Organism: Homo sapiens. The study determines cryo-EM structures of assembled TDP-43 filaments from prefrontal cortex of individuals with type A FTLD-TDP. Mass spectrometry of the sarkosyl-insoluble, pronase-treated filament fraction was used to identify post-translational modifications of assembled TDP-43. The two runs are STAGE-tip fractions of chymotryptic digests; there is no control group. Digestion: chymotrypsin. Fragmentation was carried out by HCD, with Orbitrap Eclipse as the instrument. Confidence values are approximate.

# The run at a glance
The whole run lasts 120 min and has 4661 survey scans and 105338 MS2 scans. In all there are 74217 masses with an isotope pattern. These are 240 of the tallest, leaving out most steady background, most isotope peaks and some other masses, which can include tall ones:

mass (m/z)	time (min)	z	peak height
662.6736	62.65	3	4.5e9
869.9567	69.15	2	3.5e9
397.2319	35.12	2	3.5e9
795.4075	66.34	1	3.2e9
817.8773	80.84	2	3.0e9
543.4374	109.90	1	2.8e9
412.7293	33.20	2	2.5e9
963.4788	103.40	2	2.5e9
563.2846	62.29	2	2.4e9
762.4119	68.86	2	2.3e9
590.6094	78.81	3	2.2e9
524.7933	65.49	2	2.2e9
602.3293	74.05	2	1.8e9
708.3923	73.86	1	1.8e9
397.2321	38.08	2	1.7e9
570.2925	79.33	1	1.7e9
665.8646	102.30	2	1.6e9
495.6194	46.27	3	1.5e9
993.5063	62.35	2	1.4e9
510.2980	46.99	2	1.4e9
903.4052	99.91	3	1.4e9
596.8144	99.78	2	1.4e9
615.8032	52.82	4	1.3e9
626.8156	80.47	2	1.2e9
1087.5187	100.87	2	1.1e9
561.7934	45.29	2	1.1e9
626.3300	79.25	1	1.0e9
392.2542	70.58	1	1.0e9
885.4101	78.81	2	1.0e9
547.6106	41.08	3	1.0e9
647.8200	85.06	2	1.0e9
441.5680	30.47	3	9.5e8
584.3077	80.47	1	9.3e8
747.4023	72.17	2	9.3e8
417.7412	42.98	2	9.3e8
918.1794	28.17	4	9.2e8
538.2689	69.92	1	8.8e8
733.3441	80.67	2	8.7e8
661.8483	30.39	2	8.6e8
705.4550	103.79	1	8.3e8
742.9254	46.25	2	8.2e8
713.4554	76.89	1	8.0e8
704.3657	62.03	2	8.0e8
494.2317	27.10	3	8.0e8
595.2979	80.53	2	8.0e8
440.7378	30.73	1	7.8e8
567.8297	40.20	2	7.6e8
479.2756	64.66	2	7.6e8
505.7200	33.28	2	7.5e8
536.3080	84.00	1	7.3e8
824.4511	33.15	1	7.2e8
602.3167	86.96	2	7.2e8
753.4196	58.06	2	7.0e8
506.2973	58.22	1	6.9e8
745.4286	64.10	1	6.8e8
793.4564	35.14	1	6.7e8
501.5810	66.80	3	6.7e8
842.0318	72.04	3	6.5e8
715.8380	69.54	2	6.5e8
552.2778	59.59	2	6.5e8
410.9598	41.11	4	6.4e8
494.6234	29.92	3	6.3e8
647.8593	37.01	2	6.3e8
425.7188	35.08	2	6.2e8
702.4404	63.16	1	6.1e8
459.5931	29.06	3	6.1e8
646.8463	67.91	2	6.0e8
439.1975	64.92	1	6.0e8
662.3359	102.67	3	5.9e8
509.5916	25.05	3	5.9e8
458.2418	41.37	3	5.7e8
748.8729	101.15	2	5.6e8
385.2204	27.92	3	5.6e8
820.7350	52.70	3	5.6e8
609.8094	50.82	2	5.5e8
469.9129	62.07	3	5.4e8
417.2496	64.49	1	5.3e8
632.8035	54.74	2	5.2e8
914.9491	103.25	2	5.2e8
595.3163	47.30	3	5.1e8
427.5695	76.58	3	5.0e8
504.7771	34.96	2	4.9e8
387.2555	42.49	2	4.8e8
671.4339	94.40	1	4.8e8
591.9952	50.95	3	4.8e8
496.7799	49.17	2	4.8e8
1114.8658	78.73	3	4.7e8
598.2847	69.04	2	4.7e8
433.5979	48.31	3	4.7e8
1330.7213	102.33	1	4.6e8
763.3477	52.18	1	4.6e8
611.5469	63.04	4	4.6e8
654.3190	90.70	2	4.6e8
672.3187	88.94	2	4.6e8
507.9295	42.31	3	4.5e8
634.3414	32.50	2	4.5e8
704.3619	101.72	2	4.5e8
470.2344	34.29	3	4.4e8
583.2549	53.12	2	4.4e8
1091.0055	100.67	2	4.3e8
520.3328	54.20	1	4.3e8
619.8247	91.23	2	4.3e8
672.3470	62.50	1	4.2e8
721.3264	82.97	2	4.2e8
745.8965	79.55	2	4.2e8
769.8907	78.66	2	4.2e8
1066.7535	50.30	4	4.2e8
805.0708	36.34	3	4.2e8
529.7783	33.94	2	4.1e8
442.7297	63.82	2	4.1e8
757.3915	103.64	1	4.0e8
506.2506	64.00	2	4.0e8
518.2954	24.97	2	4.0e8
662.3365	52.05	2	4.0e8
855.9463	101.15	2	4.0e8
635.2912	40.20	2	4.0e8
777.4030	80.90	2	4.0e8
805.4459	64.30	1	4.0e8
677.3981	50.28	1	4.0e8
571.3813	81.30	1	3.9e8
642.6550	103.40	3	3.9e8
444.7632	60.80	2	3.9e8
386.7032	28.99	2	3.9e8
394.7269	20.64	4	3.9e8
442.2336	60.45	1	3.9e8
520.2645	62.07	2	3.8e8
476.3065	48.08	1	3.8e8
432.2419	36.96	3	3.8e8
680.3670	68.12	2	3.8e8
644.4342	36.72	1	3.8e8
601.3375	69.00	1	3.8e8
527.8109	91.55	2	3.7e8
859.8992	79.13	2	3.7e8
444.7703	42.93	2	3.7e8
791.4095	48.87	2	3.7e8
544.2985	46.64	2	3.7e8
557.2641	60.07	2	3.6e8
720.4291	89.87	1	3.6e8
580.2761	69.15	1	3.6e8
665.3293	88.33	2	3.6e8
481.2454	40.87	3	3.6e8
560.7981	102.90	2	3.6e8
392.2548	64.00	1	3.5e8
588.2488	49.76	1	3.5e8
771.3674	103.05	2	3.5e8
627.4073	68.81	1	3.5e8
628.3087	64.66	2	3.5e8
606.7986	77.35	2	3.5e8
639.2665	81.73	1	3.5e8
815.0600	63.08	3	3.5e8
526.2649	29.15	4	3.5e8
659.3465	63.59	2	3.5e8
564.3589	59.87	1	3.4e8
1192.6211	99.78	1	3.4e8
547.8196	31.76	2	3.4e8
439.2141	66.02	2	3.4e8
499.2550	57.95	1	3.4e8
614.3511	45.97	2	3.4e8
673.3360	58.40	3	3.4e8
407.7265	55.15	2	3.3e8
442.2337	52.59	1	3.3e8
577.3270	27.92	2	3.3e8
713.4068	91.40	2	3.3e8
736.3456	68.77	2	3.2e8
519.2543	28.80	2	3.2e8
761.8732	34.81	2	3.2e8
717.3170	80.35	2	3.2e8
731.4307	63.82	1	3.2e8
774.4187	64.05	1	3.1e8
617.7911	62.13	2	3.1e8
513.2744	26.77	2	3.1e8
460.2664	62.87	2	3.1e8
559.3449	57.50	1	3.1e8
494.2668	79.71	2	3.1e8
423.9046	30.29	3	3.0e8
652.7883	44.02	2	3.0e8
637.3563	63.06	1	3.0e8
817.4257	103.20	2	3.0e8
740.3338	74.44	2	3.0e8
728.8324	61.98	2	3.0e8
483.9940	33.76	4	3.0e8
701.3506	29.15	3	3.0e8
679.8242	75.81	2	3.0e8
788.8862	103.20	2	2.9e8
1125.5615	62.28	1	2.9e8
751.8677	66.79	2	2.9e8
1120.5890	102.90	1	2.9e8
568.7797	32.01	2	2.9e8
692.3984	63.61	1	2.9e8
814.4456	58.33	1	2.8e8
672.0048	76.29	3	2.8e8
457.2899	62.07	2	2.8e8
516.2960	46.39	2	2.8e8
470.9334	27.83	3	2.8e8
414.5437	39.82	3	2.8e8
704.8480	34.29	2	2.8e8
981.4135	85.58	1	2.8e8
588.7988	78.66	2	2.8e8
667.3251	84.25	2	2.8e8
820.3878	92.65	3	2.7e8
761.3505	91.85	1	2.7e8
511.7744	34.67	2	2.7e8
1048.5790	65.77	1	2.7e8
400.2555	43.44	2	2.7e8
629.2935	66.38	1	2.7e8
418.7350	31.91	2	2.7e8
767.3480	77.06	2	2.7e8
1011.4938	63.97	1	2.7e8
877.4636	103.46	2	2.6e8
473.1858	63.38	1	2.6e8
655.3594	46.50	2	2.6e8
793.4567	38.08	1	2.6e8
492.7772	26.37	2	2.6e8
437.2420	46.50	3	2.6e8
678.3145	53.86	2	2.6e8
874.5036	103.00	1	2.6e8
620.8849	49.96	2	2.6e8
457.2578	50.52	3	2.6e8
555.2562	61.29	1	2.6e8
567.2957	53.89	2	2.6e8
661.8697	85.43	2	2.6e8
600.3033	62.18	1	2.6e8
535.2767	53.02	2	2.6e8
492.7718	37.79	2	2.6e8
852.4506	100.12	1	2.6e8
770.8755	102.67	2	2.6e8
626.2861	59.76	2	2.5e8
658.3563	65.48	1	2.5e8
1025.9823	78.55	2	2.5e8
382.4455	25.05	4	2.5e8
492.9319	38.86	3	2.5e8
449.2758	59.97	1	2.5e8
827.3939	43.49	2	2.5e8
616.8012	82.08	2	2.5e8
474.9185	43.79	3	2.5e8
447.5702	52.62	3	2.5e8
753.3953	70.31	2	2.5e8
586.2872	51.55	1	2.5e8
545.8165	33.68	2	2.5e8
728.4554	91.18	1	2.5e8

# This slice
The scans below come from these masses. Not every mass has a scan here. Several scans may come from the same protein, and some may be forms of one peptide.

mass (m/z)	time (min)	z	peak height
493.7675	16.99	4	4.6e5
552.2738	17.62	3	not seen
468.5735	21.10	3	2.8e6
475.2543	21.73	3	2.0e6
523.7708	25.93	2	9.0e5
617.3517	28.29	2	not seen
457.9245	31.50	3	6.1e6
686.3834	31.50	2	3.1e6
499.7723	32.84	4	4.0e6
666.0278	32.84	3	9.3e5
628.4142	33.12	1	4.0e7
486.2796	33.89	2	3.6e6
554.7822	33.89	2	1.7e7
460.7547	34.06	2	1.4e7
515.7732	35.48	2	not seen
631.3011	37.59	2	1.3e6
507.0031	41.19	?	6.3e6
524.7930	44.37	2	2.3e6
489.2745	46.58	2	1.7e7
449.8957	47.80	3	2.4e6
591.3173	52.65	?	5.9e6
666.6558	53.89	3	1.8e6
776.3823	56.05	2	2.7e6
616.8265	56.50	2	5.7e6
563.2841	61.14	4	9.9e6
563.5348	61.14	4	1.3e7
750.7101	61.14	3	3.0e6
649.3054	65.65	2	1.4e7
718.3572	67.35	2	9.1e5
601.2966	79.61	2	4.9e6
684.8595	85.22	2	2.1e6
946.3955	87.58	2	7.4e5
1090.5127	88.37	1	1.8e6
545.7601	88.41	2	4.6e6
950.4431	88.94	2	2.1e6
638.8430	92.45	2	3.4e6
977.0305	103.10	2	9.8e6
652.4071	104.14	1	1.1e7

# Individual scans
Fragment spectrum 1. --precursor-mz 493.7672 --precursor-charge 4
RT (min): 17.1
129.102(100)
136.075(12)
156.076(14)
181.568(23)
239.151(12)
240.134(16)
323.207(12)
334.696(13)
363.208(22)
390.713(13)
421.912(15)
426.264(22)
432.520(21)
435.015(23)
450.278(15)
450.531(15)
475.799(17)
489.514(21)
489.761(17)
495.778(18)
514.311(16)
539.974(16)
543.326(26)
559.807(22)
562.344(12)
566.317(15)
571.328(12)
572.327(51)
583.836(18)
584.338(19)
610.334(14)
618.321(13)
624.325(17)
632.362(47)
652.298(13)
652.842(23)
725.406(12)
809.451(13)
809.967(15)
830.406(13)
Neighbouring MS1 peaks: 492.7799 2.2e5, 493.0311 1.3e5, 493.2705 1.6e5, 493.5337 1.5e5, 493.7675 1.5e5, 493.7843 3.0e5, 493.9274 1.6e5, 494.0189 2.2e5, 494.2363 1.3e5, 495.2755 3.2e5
Putative IDs:
- RPRSGPEPLQEGPGPKGGR, probability 90%
Annotation:
514.311  y_5
571.328  y_6
334.696  y_7^2
725.406  y_8
363.208  y_8^2
390.713  b_7^2
495.778  b_9^2
559.807  b_10^2
624.325  b_11^2
652.842  b_12^2
489.514  precursor-NH3^4
489.761  precursor-NH3^4 13C

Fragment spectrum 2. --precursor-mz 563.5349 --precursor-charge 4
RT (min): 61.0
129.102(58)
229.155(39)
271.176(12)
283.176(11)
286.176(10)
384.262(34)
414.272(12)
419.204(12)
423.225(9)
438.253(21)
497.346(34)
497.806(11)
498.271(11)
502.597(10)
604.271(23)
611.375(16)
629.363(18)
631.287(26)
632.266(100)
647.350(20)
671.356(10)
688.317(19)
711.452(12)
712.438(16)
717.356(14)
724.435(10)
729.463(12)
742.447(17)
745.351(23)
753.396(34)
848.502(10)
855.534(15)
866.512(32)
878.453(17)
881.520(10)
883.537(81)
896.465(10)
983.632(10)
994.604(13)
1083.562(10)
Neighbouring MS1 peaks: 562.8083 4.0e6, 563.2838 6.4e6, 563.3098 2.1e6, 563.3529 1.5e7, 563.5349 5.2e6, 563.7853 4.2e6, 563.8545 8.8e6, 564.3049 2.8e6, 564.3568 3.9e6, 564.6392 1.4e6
Putative IDs:
- DDRSSAIPDFRDPQKVKEF as its M+1 isotope, probability 90%
Annotation:
423.225  y_3
438.253  y_7^2
647.350  y_10^2
753.396  y_12^2
502.597  y_12^3
632.266  b_6
745.351  b_7
688.317  b_12^2
604.271  a_6
717.356  a_7
419.204  DFR internal
631.287  PDFRD internal

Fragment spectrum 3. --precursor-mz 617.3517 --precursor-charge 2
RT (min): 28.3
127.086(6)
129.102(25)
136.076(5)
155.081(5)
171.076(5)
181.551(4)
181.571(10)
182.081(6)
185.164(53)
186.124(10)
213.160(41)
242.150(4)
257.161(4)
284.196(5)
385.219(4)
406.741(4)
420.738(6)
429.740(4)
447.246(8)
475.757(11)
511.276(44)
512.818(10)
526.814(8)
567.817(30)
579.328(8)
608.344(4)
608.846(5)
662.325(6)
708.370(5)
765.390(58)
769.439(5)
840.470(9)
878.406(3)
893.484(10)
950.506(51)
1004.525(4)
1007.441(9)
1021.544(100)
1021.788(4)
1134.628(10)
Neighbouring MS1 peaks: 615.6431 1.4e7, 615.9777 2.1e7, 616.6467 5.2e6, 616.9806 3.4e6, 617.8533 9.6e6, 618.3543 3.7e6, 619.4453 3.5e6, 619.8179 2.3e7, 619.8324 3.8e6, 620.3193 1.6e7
Putative IDs:
- VLAGKGERQLY, probability 99%
Annotation:
182.081  y_1
579.328  y_4
708.370  y_5
765.390  y_6
893.484  y_7
447.246  y_7^2
950.506  y_8
475.757  y_8^2
1021.544  y_9
511.276  y_9^2
1134.628  y_10
567.817  y_10^2
213.160  b_2
284.196  b_3
526.814  b_10^2
1004.525  y_9-NH3
185.164  a_2
608.344  precursor-H2O^2
186.124  GK internal
242.150  QL internal
257.161  AGK internal
136.076  Y immonium
608.846  precursor-H2O^2 13C

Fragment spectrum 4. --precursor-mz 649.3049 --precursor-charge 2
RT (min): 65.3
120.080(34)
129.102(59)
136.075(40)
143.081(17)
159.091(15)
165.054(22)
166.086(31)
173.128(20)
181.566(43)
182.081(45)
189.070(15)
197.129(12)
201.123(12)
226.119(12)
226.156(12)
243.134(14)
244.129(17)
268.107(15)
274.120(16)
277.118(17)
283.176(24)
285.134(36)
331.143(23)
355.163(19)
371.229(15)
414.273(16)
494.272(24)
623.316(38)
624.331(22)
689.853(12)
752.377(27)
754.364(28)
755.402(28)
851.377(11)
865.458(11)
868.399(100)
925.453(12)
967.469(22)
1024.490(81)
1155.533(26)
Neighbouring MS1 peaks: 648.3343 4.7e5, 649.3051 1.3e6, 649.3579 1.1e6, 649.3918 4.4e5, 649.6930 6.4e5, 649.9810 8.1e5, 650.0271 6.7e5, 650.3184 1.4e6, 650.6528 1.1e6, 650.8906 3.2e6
Putative IDs:
- AAMGVNMETARF, probability 99%
Annotation:
166.086  y_1
494.272  y_4
623.316  y_5
754.364  y_6
868.399  y_7
967.469  y_8
1024.490  y_9
1155.533  y_10
143.081  b_2
274.120  b_3
331.143  b_4
851.377  y_7-NH3
189.070  MG internal
120.080  F immonium

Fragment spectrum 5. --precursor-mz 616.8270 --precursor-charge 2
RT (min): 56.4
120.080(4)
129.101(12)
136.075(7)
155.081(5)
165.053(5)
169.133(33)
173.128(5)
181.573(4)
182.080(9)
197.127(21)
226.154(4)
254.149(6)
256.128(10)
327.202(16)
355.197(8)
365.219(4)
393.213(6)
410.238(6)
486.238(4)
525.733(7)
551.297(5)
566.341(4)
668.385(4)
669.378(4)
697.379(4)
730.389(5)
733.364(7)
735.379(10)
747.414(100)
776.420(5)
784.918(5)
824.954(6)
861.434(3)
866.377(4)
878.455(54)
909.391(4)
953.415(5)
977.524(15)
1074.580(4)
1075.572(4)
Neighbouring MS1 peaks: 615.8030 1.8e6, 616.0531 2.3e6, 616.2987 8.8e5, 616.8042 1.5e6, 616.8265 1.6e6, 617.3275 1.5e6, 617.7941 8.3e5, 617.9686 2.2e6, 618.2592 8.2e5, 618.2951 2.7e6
Putative IDs:
- TGPVMPVRNVY, probability 99%
Annotation:
182.080  y_1
551.297  y_4
747.414  y_6
878.455  y_7
977.524  y_8
1074.580  y_9
256.128  b_3
355.197  b_4
486.238  b_5
730.389  y_6-NH3
861.434  y_7-NH3
327.202  a_4
155.081  GP internal
169.133  PV-CO internal
197.127  PV internal
254.149  GPV internal
566.341  PVRNV internal
136.075  Y immonium

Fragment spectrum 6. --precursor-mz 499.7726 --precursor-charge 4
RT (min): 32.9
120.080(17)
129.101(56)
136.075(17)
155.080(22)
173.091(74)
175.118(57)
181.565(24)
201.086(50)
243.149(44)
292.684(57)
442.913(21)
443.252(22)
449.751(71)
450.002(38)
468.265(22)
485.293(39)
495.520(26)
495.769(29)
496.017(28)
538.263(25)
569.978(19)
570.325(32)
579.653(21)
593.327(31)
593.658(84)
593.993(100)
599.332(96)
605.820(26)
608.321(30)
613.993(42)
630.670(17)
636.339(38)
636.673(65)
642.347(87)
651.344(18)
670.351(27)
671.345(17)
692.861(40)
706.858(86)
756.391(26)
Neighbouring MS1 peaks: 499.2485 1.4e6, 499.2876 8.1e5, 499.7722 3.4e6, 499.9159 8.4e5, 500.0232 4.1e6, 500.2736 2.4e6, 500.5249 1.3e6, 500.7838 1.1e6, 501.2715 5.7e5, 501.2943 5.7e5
Putative IDs:
- AEALREVSAAREEVPGRR, probability 90%
Annotation:
175.118  y_1
485.293  y_4
243.149  y_4^2
292.684  y_5^2
442.913  y_12^3
599.332  y_16^3
449.751  y_16^4
201.086  b_2
670.351  b_6
706.858  b_13^2
756.391  b_14^2
468.265  y_4-NH3
605.820  y_11-NH3^2
173.091  a_2
495.520  precursor-NH3^4
155.080  PG internal
443.252  y_12^3 13C
450.002  y_16^4 13C
495.769  precursor-NH3^4 13C
496.017  precursor-NH3^4 13C2

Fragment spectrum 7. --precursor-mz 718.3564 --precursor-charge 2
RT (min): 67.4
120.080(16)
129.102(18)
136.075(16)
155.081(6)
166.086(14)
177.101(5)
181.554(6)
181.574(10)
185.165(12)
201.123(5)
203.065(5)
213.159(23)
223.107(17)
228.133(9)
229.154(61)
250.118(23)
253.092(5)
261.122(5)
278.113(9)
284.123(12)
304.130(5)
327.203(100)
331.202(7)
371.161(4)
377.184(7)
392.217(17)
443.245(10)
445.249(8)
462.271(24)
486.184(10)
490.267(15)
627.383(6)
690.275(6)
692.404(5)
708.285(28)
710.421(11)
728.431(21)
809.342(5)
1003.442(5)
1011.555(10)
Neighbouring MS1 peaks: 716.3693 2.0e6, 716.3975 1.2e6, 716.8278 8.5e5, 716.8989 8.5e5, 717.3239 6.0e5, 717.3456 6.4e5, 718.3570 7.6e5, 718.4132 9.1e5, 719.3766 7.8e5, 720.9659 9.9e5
Putative IDs:
- KGLNLTTPGESDGF, probability 90%
Annotation:
166.086  y_1
223.107  y_2
708.285  y_7
809.342  y_8
627.383  b_6
728.431  b_7
1011.555  b_10
690.275  y_7-H2O
710.421  b_7-H2O
284.123  PGE internal
486.184  PGESD internal
120.080  F immonium

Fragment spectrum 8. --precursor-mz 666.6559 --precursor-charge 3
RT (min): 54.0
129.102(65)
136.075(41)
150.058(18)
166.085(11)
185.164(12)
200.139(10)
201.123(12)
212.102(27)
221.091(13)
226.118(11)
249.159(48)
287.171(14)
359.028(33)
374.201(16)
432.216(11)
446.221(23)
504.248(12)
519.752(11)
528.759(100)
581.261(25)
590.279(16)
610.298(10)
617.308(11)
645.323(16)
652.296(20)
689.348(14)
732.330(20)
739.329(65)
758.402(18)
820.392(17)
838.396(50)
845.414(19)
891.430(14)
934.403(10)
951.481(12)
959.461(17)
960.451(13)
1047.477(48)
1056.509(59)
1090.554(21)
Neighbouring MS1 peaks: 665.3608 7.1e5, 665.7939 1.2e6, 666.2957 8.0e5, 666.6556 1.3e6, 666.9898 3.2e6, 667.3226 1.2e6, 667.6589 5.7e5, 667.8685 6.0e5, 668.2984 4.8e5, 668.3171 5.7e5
Putative IDs:
- LSKNSLDC(+57.02)EIVSAKSSEM, probability 90%
Annotation:
150.058  y_1
581.261  y_5
652.296  y_6
739.329  y_7
838.396  y_8
951.481  y_9
201.123  b_2
758.402  b_7
1047.477  b_9
820.392  y_8-H2O
287.171  SAK internal
374.201  SAKS internal

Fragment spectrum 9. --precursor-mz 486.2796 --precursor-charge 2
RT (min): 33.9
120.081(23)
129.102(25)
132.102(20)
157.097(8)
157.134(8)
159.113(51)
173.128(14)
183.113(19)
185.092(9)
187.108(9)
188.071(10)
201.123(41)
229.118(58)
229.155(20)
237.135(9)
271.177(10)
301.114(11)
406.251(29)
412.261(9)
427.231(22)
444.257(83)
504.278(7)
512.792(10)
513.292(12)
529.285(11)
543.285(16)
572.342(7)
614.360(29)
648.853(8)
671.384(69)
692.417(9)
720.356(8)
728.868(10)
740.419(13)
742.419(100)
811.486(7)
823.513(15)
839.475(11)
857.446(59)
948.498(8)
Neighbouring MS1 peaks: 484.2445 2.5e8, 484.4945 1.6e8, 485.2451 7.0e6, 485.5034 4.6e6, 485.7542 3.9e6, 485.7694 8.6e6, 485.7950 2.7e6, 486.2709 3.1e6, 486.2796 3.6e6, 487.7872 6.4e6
Putative IDs:
- KTVSGVNGPL, probability 90%
Annotation:
132.102  y_1
229.155  y_2
742.419  y_8
572.342  b_6

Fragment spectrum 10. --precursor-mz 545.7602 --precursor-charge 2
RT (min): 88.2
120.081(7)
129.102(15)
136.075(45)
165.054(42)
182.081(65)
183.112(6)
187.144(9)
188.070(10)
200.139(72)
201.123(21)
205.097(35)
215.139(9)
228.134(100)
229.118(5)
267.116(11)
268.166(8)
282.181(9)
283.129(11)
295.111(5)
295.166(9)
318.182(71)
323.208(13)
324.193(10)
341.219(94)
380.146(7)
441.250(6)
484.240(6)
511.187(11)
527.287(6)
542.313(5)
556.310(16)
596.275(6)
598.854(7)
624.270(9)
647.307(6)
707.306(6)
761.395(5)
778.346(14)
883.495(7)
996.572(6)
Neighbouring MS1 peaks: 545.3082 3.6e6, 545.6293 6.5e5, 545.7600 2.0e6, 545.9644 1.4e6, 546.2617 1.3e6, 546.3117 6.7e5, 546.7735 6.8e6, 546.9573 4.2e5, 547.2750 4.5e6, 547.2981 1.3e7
Putative IDs:
- MYTDLATIY, probability 99%
Annotation:
182.081  y_1
295.166  y_2
295.111  b_2
511.187  b_4
624.270  b_5
778.346  b_7-H2O
267.116  a_2
596.275  a_5
380.146  YTD internal
136.075  Y immonium

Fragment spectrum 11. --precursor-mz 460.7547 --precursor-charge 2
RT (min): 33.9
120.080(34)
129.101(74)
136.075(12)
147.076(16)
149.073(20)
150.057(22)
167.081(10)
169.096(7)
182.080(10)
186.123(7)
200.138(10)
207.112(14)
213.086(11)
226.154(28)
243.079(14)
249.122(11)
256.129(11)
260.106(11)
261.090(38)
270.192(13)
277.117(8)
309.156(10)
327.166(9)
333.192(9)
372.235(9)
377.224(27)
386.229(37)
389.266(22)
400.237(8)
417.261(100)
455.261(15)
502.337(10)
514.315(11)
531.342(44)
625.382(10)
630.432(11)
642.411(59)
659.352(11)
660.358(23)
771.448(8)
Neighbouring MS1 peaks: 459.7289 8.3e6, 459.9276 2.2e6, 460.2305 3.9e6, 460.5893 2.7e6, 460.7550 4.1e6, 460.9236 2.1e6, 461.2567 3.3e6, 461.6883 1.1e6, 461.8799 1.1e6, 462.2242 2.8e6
Putative IDs:
- RIFPKEM, probability 99%
Annotation:
150.057  y_1
270.192  b_2
417.261  b_3
514.315  b_4
642.411  b_5
771.448  b_6
386.229  b_6^2
261.090  y_2-H2O
400.237  b_3-NH3
625.382  b_5-NH3
377.224  b_6-H2O^2
389.266  a_3
226.154  PK internal
120.080  F immonium

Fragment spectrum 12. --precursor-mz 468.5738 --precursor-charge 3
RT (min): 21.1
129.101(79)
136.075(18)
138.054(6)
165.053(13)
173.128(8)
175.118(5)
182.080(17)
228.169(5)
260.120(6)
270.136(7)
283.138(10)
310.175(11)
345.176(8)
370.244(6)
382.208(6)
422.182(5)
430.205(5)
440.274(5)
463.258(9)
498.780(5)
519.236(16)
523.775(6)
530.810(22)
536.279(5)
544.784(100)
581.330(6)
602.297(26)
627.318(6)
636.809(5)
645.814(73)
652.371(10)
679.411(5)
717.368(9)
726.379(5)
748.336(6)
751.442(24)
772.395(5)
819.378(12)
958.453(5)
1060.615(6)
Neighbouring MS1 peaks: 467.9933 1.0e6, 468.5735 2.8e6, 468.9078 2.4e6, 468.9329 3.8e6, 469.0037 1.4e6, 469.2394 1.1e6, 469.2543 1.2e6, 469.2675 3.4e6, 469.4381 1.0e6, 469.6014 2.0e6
Putative IDs:
- ISDIRAGTAPSC(+57.02)R, probability 99%
Annotation:
175.118  y_1
422.182  y_3
519.236  y_4
260.120  y_4^2
748.336  y_7
819.378  y_8
544.784  y_10^2
602.297  y_11^2
645.814  y_12^2
958.453  y_9-NH3
536.279  y_10-NH3^2
636.809  y_12-H2O^2
173.128  a_2

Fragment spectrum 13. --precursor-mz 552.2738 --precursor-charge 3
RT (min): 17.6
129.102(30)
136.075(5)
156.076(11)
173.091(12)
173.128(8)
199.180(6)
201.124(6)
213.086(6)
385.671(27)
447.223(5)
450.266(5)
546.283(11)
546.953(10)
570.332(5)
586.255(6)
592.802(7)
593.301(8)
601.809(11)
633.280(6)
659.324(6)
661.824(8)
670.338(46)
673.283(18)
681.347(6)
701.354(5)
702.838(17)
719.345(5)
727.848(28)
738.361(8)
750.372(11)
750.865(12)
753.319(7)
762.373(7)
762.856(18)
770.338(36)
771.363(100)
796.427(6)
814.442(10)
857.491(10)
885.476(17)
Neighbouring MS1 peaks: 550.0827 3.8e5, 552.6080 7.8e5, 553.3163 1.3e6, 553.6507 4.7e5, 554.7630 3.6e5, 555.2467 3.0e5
Against scan 12, this peptide measures about 251.10 Da heavier. Shifted by that mass, divided by the ion's charge: that scan's y_3 to 673.283 (y_5 here), y_4 to 770.338 (y_6 here), y_4^2 to 385.671 (y_6^2 here), y_10^2 to 670.338 (y_12^2 here), y_11^2 to 727.848 (y_13^2 here).
Putative IDs:
- ISDIRAGTAPSC(+57.02)RNH, probability 99%
Annotation:
156.076  y_1
586.255  y_4
673.283  y_5
770.338  y_6
385.671  y_6^2
670.338  y_12^2
447.223  y_12^3
727.848  y_13^2
771.363  y_14^2
201.124  b_2
814.442  b_8
885.476  b_9
750.372  b_14^2
753.319  y_6-NH3
661.824  y_12-NH3^2
719.345  y_13-NH3^2
762.856  y_14-NH3^2
796.427  b_8-H2O
173.128  a_2
173.091  TA internal

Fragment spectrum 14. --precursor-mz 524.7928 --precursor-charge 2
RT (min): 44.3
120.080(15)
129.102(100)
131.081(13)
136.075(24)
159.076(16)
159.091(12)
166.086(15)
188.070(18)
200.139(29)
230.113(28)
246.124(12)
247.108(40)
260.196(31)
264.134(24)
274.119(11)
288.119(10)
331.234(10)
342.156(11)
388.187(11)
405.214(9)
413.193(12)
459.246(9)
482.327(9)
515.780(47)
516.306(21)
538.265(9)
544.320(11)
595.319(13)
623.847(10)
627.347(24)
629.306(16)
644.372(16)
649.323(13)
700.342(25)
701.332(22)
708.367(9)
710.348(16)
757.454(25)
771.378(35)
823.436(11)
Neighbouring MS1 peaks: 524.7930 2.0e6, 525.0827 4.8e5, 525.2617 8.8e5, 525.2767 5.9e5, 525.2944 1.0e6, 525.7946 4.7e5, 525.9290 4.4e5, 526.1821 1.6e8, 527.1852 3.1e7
Putative IDs:
- QYLQNAAKL, probability 99%
Annotation:
260.196  y_2
331.234  y_3
516.306  y_5
644.372  y_6
757.454  y_7
405.214  b_3
459.246  b_8^2
627.347  y_6-NH3
274.119  b_2-H2O
388.187  b_3-NH3
629.306  b_5-H2O
700.342  b_6-H2O
701.332  b_6-NH3
771.378  b_7-H2O
264.134  a_2
515.780  precursor-H2O^2
200.139  AK internal
136.075  Y immonium

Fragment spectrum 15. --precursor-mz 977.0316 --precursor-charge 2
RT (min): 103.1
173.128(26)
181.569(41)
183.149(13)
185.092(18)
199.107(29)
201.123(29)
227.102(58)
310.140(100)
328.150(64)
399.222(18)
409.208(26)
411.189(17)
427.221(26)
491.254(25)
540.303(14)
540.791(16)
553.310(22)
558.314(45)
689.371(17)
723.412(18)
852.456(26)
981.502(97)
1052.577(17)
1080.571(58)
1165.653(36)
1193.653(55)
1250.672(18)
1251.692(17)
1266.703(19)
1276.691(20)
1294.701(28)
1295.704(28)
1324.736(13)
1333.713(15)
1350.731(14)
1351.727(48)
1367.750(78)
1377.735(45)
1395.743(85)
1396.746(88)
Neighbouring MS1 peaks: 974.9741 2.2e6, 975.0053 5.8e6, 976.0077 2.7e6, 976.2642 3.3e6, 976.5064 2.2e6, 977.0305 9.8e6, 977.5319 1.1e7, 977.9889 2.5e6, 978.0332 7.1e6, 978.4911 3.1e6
Putative IDs:
- RVPAEGLEEVLTTPETVL, probability 90%
Annotation:
558.314  y_5
553.310  b_5
723.412  b_7
852.456  b_8
981.502  b_9
491.254  b_9^2
1080.571  b_10
540.791  b_10^2
1193.653  b_11
1294.701  b_12
1395.743  b_13
540.303  y_5-H2O
1276.691  b_12-H2O
1377.735  b_13-H2O
689.371  b_13-H2O^2
1052.577  a_10
1165.653  a_11
1266.703  a_12
1367.750  a_13
173.128  TV-CO internal
199.107  TP internal
201.123  TV internal
227.102  PE internal
310.140  TPE-H2O internal
328.150  TPE internal
427.221  PETV internal
1295.704  b_12 13C
1396.746  b_13 13C

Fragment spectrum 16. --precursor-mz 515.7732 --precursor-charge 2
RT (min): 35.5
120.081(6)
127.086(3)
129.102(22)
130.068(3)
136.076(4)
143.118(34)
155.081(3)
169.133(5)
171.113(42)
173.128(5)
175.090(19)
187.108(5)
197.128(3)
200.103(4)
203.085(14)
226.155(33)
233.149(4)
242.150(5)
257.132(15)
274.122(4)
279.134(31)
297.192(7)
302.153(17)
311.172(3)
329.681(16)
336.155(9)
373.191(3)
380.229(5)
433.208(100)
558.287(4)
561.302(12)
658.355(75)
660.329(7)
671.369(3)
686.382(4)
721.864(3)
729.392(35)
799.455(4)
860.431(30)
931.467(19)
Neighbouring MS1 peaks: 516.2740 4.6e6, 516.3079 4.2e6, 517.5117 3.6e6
Putative IDs:
- VAMAPKPGPY, probability 99%
Annotation:
279.134  y_2
336.155  y_3
433.208  y_4
561.302  y_5
658.355  y_6
329.681  y_6^2
729.392  y_7
860.431  y_8
931.467  y_9
171.113  b_2
302.153  b_3
373.191  b_4
143.118  a_2
127.086  PG-CO internal
155.081  PG internal
175.090  AM-CO internal
203.085  AM internal
226.155  PK internal
274.122  AMA internal
297.192  APK internal
380.229  PKPG internal
136.076  Y immonium

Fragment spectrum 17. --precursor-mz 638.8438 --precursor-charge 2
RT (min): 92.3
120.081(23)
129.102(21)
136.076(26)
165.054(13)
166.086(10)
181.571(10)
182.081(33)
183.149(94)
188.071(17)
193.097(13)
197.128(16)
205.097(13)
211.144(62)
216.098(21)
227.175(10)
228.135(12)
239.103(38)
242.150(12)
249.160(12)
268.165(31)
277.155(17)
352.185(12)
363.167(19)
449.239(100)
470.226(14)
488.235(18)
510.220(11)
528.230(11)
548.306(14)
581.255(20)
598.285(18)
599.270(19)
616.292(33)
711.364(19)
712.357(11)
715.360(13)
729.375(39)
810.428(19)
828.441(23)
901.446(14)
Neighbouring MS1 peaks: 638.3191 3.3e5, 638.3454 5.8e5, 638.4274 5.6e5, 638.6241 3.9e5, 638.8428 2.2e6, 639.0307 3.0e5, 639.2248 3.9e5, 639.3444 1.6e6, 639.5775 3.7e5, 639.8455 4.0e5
Putative IDs:
- QLSDTAIVPIGY, probability 99%
Annotation:
182.081  y_1
239.103  y_2
352.185  y_3
449.239  y_4
548.306  y_5
242.150  b_2
616.292  b_6
729.375  b_7
828.441  b_8
528.230  b_5-NH3
598.285  b_6-H2O
599.270  b_6-NH3
711.364  b_7-H2O
712.357  b_7-NH3
810.428  b_8-H2O
183.149  PI-CO internal
197.128  VP internal
211.144  PI internal
268.165  PIG internal
136.076  Y immonium

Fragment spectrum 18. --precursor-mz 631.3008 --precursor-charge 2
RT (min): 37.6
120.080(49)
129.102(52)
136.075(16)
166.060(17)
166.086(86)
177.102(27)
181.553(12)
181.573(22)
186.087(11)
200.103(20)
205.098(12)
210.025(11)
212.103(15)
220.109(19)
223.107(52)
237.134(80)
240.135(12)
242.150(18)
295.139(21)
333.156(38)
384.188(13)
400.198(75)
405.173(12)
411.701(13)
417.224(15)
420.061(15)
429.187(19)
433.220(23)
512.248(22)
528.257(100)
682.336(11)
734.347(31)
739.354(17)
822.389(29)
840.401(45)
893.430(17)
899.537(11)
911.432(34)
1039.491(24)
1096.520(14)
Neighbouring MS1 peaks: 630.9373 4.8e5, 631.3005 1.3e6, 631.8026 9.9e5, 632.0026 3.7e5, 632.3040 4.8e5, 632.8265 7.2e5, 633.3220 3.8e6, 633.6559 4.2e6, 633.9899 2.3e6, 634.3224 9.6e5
Putative IDs:
- VHYQPGGTAQGF, probability 99%
Annotation:
166.086  y_1
223.107  y_2
734.347  y_8
237.134  b_2
400.198  b_3
528.257  b_4
682.336  b_6
739.354  b_7
840.401  b_8
911.432  b_9
1039.491  b_10
1096.520  b_11
205.098  y_2-H2O
405.173  y_4-NH3
333.156  b_6-NH3^2
822.389  b_8-H2O
411.701  b_8-H2O^2
893.430  b_9-H2O
186.087  QG internal
200.103  AQ internal
212.103  PGG internal
384.188  PGGTA internal
429.187  HYQ internal
512.248  PGGTAQ internal
120.080  F immonium
136.075  Y immonium

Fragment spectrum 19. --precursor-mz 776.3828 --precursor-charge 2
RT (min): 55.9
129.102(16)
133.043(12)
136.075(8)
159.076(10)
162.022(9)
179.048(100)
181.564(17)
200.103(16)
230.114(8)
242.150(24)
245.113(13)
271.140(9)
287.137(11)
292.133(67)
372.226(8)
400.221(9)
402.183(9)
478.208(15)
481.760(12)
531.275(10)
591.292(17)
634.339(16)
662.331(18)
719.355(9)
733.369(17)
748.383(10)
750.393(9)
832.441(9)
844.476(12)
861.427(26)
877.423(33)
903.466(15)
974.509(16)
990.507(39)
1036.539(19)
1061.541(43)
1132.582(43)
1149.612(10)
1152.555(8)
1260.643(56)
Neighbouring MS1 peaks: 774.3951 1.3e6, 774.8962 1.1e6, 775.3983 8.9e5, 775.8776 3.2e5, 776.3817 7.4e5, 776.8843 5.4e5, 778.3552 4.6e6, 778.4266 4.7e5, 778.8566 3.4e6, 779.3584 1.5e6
Putative IDs:
- SAAGLPHNEIAAQIC(+57.02), probability 99%
Annotation:
179.048  y_1
292.133  y_2
1152.555  y_10
159.076  b_2
230.114  b_3
287.137  b_4
400.221  b_5
634.339  b_7
748.383  b_8
877.423  b_9
990.507  b_10
1061.541  b_11
531.275  b_11^2
1132.582  b_12
1260.643  b_13
402.183  y_3-H2O
372.226  a_5
200.103  AQ internal
242.150  QI internal
271.140  AAQ internal
478.208  PHNE internal
591.292  PHNEI internal
662.331  PHNEIA internal
133.043  C(cam) immonium

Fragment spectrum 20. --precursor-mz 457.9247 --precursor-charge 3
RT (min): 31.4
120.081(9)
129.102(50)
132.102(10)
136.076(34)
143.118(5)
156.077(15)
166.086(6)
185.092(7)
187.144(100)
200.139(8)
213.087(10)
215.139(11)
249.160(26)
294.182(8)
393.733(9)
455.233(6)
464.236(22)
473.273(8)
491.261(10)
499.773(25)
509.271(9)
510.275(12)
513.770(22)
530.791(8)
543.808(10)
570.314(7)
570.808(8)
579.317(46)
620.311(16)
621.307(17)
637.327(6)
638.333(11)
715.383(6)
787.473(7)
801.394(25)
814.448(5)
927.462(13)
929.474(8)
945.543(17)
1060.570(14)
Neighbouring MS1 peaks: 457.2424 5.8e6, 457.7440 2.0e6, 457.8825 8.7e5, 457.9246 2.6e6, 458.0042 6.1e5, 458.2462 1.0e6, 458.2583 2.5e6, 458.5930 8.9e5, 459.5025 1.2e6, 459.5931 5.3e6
Putative IDs:
- TLPDGTKRSGQVL, probability 90%
Annotation:
132.102  y_1
787.473  y_7
945.543  y_9
473.273  y_9^2
1060.570  y_10
530.791  y_10^2
579.317  y_11^2
215.139  b_2
570.314  y_11-H2O^2
570.808  y_11-NH3^2
294.182  b_3-H2O
187.144  a_2

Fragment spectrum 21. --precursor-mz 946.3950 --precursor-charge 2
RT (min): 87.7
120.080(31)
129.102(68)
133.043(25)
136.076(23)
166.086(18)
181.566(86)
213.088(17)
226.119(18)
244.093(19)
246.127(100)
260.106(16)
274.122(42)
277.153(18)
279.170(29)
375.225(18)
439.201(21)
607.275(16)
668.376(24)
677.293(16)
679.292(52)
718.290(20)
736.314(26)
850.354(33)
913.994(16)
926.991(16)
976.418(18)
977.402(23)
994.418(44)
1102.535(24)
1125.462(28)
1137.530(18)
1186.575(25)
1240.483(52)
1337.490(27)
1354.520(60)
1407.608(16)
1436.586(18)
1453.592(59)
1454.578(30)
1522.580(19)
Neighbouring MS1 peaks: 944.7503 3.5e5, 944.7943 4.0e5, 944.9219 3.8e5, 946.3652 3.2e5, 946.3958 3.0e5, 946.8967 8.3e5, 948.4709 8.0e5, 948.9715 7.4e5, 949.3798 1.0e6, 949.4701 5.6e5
Putative IDs:
- KSDFEENGSMDNVC(+57.02)LF, probability 99%
Annotation:
166.086  y_1
279.170  y_2
439.201  y_3
607.275  b_5
736.314  b_6
850.354  b_7
994.418  b_9
1125.462  b_10
1240.483  b_11
1354.520  b_12
1453.592  b_13
1337.490  b_12-NH3
718.290  b_13-H2O^2
244.093  EN internal
246.127  C(+57.02)L-CO internal
260.106  VC(+57.02) internal
274.122  C(+57.02)L internal
120.080  F immonium
133.043  C(cam) immonium

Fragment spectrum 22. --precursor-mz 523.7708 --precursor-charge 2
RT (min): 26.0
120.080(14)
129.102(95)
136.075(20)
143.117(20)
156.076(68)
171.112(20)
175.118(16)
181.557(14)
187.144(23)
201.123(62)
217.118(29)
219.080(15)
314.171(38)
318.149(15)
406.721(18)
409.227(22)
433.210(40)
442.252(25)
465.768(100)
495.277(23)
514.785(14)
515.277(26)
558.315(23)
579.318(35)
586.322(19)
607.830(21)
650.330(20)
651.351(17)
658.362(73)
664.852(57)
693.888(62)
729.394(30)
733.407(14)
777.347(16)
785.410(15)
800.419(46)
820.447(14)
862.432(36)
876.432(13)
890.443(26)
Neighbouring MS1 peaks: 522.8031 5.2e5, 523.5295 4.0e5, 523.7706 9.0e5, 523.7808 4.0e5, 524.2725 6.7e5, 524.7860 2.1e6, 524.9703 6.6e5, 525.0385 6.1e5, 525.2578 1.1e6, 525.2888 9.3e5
Against scan 16, the neutral mass is about 16.00 Da heavier. The peaks in common include scan 16's b_2, y_4, y_6 and y_7. Shifted by that mass: scan 16's b_3 to 318.149, y_8 to 876.432.
Putative IDs:
- VAM(+15.99)APKPGPY, probability 90%
Annotation:
433.210  y_4
658.362  y_6
729.394  y_7
876.432  y_8
171.112  b_2
318.149  b_3
143.117  a_2
136.075  Y immonium

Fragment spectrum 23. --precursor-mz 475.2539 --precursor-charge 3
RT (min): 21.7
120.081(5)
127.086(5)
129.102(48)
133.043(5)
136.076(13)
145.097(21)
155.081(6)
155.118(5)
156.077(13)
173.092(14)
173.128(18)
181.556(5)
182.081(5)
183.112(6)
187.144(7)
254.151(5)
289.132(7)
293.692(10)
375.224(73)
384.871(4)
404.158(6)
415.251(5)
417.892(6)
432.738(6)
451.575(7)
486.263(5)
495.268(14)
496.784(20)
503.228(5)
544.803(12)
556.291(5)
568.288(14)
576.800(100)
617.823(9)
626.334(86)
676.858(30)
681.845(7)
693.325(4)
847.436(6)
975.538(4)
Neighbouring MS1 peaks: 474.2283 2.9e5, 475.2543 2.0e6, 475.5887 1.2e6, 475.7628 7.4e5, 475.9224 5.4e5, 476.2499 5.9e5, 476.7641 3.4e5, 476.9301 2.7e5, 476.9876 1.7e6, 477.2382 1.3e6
Putative IDs:
- ATVC(+57.02)KDGRVRVY, probability 99%
Annotation:
182.081  y_1
375.224  y_6^2
432.738  y_7^2
496.784  y_8^2
576.800  y_9^2
384.871  y_9^3
626.334  y_10^2
417.892  y_10^3
676.858  y_11^2
451.575  y_11^3
173.092  b_2
847.436  y_7-NH3
975.538  y_8-NH3
568.288  y_9-NH3^2
617.823  y_10-NH3^2
155.081  b_2-H2O
254.151  b_3-H2O
145.097  a_2
289.132  C(+57.02)K internal
404.158  C(+57.02)KD internal
503.228  VC(+57.02)KD internal
133.043  C(cam) immonium
136.076  Y immonium

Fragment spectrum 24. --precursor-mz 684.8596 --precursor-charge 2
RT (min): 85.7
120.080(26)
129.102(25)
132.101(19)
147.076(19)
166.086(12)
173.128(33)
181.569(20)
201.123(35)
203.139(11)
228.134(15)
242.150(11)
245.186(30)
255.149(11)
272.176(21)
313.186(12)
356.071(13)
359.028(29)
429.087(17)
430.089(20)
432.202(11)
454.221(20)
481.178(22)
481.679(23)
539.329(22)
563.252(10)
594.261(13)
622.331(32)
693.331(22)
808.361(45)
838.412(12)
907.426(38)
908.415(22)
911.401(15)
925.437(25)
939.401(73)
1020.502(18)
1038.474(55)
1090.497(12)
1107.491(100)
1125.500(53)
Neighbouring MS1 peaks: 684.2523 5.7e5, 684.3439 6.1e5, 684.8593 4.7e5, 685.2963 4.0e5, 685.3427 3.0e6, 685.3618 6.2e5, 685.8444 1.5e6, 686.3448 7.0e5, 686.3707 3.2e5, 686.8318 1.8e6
Putative IDs:
- NHLSAVSESIQAL, probability 90%
Annotation:
132.101  y_1
203.139  y_2
622.331  b_6
838.412  b_8
925.437  b_9
313.186  y_3-H2O
907.426  b_9-H2O
908.415  b_9-NH3
454.221  b_9-H2O^2
1020.502  b_10-H2O
Likely interfering peptide: AAQEGHVDMVSLL, charge 2, m/z 685.34; its peaks: y_2 245.186, b_6 594.261, b_7 693.331, b_8 808.361, b_9 939.401, b_11 1125.500

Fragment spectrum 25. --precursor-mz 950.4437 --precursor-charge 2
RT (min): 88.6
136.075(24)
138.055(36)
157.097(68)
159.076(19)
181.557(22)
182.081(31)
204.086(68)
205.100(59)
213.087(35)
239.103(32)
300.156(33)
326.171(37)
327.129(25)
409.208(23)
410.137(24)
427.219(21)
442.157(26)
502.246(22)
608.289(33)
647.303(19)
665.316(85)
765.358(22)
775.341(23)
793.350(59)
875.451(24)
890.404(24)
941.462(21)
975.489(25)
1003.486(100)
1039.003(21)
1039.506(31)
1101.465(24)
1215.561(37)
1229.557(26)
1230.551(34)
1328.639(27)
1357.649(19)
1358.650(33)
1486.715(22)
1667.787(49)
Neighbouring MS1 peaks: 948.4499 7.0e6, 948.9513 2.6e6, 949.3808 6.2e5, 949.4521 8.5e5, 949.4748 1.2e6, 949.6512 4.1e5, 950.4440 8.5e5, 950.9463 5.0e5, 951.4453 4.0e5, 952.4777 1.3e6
Putative IDs:
- TMPNDDITHPIPDLTGY, probability 90%
Annotation:
182.081  y_1
239.103  y_2
665.316  y_6
875.451  y_8
1667.787  y_15
647.303  y_6-H2O
205.100  a_2
326.171  IPD internal
327.129  PND internal
427.219  PDLT internal
442.157  PNDD internal
136.075  Y immonium

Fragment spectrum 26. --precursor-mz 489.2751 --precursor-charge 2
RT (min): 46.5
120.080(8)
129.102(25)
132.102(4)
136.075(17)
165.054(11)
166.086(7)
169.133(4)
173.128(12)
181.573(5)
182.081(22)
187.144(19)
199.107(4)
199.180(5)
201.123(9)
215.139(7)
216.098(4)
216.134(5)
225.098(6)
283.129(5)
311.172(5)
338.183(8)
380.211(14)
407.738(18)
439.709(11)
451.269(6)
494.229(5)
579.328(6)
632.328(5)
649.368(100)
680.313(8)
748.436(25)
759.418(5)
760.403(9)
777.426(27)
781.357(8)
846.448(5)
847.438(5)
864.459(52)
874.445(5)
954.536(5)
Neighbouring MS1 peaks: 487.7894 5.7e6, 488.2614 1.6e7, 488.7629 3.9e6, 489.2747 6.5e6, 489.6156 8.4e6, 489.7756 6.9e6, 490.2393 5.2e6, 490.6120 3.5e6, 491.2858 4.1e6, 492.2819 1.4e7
Putative IDs:
- LSQPRLTY, probability 99%
Annotation:
182.081  y_1
283.129  y_2
649.368  y_5
777.426  y_6
864.459  y_7
201.123  b_2
759.418  y_6-H2O
760.403  y_6-NH3
380.211  y_6-H2O^2
846.448  y_7-H2O
847.438  y_7-NH3
311.172  b_3-H2O
173.128  a_2
187.144  LT-CO internal
215.139  LT internal
216.098  SQ internal
136.075  Y immonium

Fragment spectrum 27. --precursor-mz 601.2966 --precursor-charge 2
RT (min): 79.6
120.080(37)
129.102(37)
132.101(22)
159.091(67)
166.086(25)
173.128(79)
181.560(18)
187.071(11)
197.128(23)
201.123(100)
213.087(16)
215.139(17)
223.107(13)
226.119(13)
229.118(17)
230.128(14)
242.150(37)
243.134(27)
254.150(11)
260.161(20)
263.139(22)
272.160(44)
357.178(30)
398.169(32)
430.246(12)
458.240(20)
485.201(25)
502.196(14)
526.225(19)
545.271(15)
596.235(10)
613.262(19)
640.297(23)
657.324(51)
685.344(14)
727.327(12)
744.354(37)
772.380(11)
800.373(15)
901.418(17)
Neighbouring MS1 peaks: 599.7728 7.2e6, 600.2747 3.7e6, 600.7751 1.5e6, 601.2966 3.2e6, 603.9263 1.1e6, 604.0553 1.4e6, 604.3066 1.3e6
Putative IDs:
- SLAWSPDGQQL, probability 99%
Annotation:
132.101  y_1
260.161  y_2
657.324  y_6
744.354  y_7
201.123  b_2
272.160  b_3
458.240  b_4
545.271  b_5
242.150  y_2-H2O
243.134  y_2-NH3
640.297  y_6-NH3
727.327  y_7-NH3
254.150  b_3-H2O
173.128  a_2
430.246  a_4
213.087  PD internal
398.169  PDGQ internal
526.225  PDGQQ internal
159.091  W immonium

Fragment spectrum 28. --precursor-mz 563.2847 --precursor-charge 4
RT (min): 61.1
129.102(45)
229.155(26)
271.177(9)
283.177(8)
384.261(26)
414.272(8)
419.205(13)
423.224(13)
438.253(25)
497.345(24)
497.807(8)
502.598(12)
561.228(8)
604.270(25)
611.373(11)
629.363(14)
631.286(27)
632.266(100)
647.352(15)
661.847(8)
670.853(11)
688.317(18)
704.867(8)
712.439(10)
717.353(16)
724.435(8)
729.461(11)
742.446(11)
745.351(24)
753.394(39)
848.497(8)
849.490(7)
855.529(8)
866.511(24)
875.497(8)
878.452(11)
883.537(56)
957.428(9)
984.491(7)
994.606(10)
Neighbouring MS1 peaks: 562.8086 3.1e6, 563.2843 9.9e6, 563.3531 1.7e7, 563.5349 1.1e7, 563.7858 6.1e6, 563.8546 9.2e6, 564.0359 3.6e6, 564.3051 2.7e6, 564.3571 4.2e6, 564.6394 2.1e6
Putative IDs:
- DDRSSAIPDFRDPQKVKEF, probability 90%
Annotation:
423.224  y_3
875.497  y_7
438.253  y_7^2
647.352  y_10^2
704.867  y_11^2
753.394  y_12^2
502.598  y_12^3
561.228  b_5
632.266  b_6
745.351  b_7
957.428  b_9
688.317  b_12^2
604.270  a_6
717.353  a_7
419.205  DFR internal
631.286  PDFRD internal

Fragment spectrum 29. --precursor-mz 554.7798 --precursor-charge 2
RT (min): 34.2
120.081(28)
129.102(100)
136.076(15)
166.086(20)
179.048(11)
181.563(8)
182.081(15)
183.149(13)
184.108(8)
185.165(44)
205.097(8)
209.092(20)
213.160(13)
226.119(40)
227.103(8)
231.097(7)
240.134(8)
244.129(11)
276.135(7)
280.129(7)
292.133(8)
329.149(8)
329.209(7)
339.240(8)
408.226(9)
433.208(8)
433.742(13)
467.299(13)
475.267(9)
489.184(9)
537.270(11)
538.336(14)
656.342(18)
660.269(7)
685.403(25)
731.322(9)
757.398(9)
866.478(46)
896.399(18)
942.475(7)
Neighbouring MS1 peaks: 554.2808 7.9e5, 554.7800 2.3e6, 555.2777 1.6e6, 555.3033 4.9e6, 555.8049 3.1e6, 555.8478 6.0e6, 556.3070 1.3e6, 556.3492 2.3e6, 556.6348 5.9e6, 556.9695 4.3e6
Putative IDs:
- VITEEEKNF, probability 95%
Annotation:
166.086  y_1
280.129  y_2
408.226  y_3
537.270  y_4
896.399  y_7
213.160  b_2
185.165  a_2
489.184  TEEE internal
120.081  F immonium

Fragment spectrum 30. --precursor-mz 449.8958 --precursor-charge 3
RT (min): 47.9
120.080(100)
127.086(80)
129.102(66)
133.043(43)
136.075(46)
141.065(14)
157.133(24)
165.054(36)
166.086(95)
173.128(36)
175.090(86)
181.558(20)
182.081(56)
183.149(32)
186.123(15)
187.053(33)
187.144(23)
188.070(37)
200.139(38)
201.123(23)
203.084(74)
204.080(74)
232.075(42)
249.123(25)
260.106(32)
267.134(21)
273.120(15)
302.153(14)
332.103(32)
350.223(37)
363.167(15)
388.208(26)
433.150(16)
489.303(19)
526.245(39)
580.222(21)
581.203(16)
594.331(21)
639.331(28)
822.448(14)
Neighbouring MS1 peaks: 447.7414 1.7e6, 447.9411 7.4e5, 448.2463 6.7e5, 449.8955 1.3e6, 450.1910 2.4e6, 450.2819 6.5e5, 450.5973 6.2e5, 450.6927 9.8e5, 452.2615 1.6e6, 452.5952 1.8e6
Putative IDs:
- C(+57.02)AIDIHNKTLY, probability 90%
Annotation:
182.081  y_1
388.208  y_6^2
594.331  y_10^2
232.075  b_2
133.043  a_1
204.080  a_2
136.075  Y immonium

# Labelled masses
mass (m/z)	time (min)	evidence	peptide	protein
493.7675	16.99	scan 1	RPRSGPEPLQEGPGPKGGR	CORO7
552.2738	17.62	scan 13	ISDIRAGTAPSC(+57.02)RNH	CORO7
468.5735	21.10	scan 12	ISDIRAGTAPSC(+57.02)R	CORO7
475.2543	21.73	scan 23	ATVC(+57.02)KDGRVRVY	CORO7
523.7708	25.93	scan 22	VAM(+15.99)APKPGPY	CAP1
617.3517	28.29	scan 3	VLAGKGERQLY	CORO7
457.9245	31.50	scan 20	TLPDGTKRSGQVL	ATP6V1B2
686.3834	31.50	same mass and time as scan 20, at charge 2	TLPDGTKRSGQVL	ATP6V1B2
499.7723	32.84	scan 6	AEALREVSAAREEVPGRR	ATP6V1B2 (or a close relative)
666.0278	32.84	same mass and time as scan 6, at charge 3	AEALREVSAAREEVPGRR	ATP6V1B2 (or a close relative)
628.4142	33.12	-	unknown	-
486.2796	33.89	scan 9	KTVSGVNGPL	ATP6V1B2
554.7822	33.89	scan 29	VITEEEKNF	RPL13
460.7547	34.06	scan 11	RIFPKEM	ATP6V1B2 (or a close relative)
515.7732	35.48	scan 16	VAMAPKPGPY	CAP1
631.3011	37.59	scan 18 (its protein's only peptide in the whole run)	VHYQPGGTAQGF	PEAK1 (rests on one peptide)
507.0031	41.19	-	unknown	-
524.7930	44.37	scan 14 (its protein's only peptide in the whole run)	QYLQNAAKL	ARIH2 (rests on one peptide)
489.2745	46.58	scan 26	LSQPRLTY	ATP6V1B2
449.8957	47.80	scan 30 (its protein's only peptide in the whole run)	C(+57.02)AIDIHNKTLY	ERG28 (rests on one peptide)
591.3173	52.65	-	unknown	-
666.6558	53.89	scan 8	LSKNSLDC(+57.02)EIVSAKSSEM	CAP1
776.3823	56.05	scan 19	SAAGLPHNEIAAQIC(+57.02)	ATP6V1B2 (or a close relative)
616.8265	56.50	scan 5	TGPVMPVRNVY	RPL13
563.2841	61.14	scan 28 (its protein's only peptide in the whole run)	DDRSSAIPDFRDPQKVKEF	AGFG1 (rests on one peptide)
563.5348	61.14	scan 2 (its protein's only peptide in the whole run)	DDRSSAIPDFRDPQKVKEF as its M+1 isotope	AGFG1 (rests on one peptide)
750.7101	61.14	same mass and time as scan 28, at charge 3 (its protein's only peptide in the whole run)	DDRSSAIPDFRDPQKVKEF	AGFG1 (rests on one peptide)
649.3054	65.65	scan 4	AAMGVNMETARF	ATP6V1B2 (or a close relative)
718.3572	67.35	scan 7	KGLNLTTPGESDGF	CORO7
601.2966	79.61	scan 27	SLAWSPDGQQL	CORO7
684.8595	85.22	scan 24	NHLSAVSESIQAL	CAP1
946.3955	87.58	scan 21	KSDFEENGSMDNVC(+57.02)LF	ATP6V1B2
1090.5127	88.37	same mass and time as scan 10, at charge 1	MYTDLATIY	ATP6V1B2 (or a close relative)
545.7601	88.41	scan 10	MYTDLATIY	ATP6V1B2 (or a close relative)
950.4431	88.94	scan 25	TMPNDDITHPIPDLTGY	ATP6V1B2
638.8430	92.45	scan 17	QLSDTAIVPIGY	CORO7
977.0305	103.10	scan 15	RVPAEGLEEVLTTPETVL	CORO7
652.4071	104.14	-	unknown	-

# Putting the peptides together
- Scans 1, 3, 7, 12, 13, 15, 17, 23 and 27: 9 peptides of Coronin-7 (CORO7, P57737). These scans cover residues 23-37, 276-286, 332-343, 491-504, 573-590 and 642-683 of its 925 residues.
- Scans 4, 6, 9, 10, 11, 19, 20, 21, 25 and 26: 10 peptides of V-type proton ATPase subunit B, brain isoform (ATP6V1B2, P21281). These scans cover residues 40-57, 75-87, 193-207, 232-243, 245-260, 304-321, 327-335, 355-371 and 485-491 of its 511 residues. 5 of the peptides could also come from a close relative.
- Scans 5 and 29: 2 peptides of Large ribosomal subunit protein eL13 (RPL13, P26373). These scans cover residues 151-161 and 168-176 of its 211 residues.
- Scans 8, 16, 22 and 24: 3 peptides of Adenylyl cyclase-associated protein 1 (CAP1, Q01518). These scans cover residues 129-141, 144-153 and 420-437 of its 475 residues.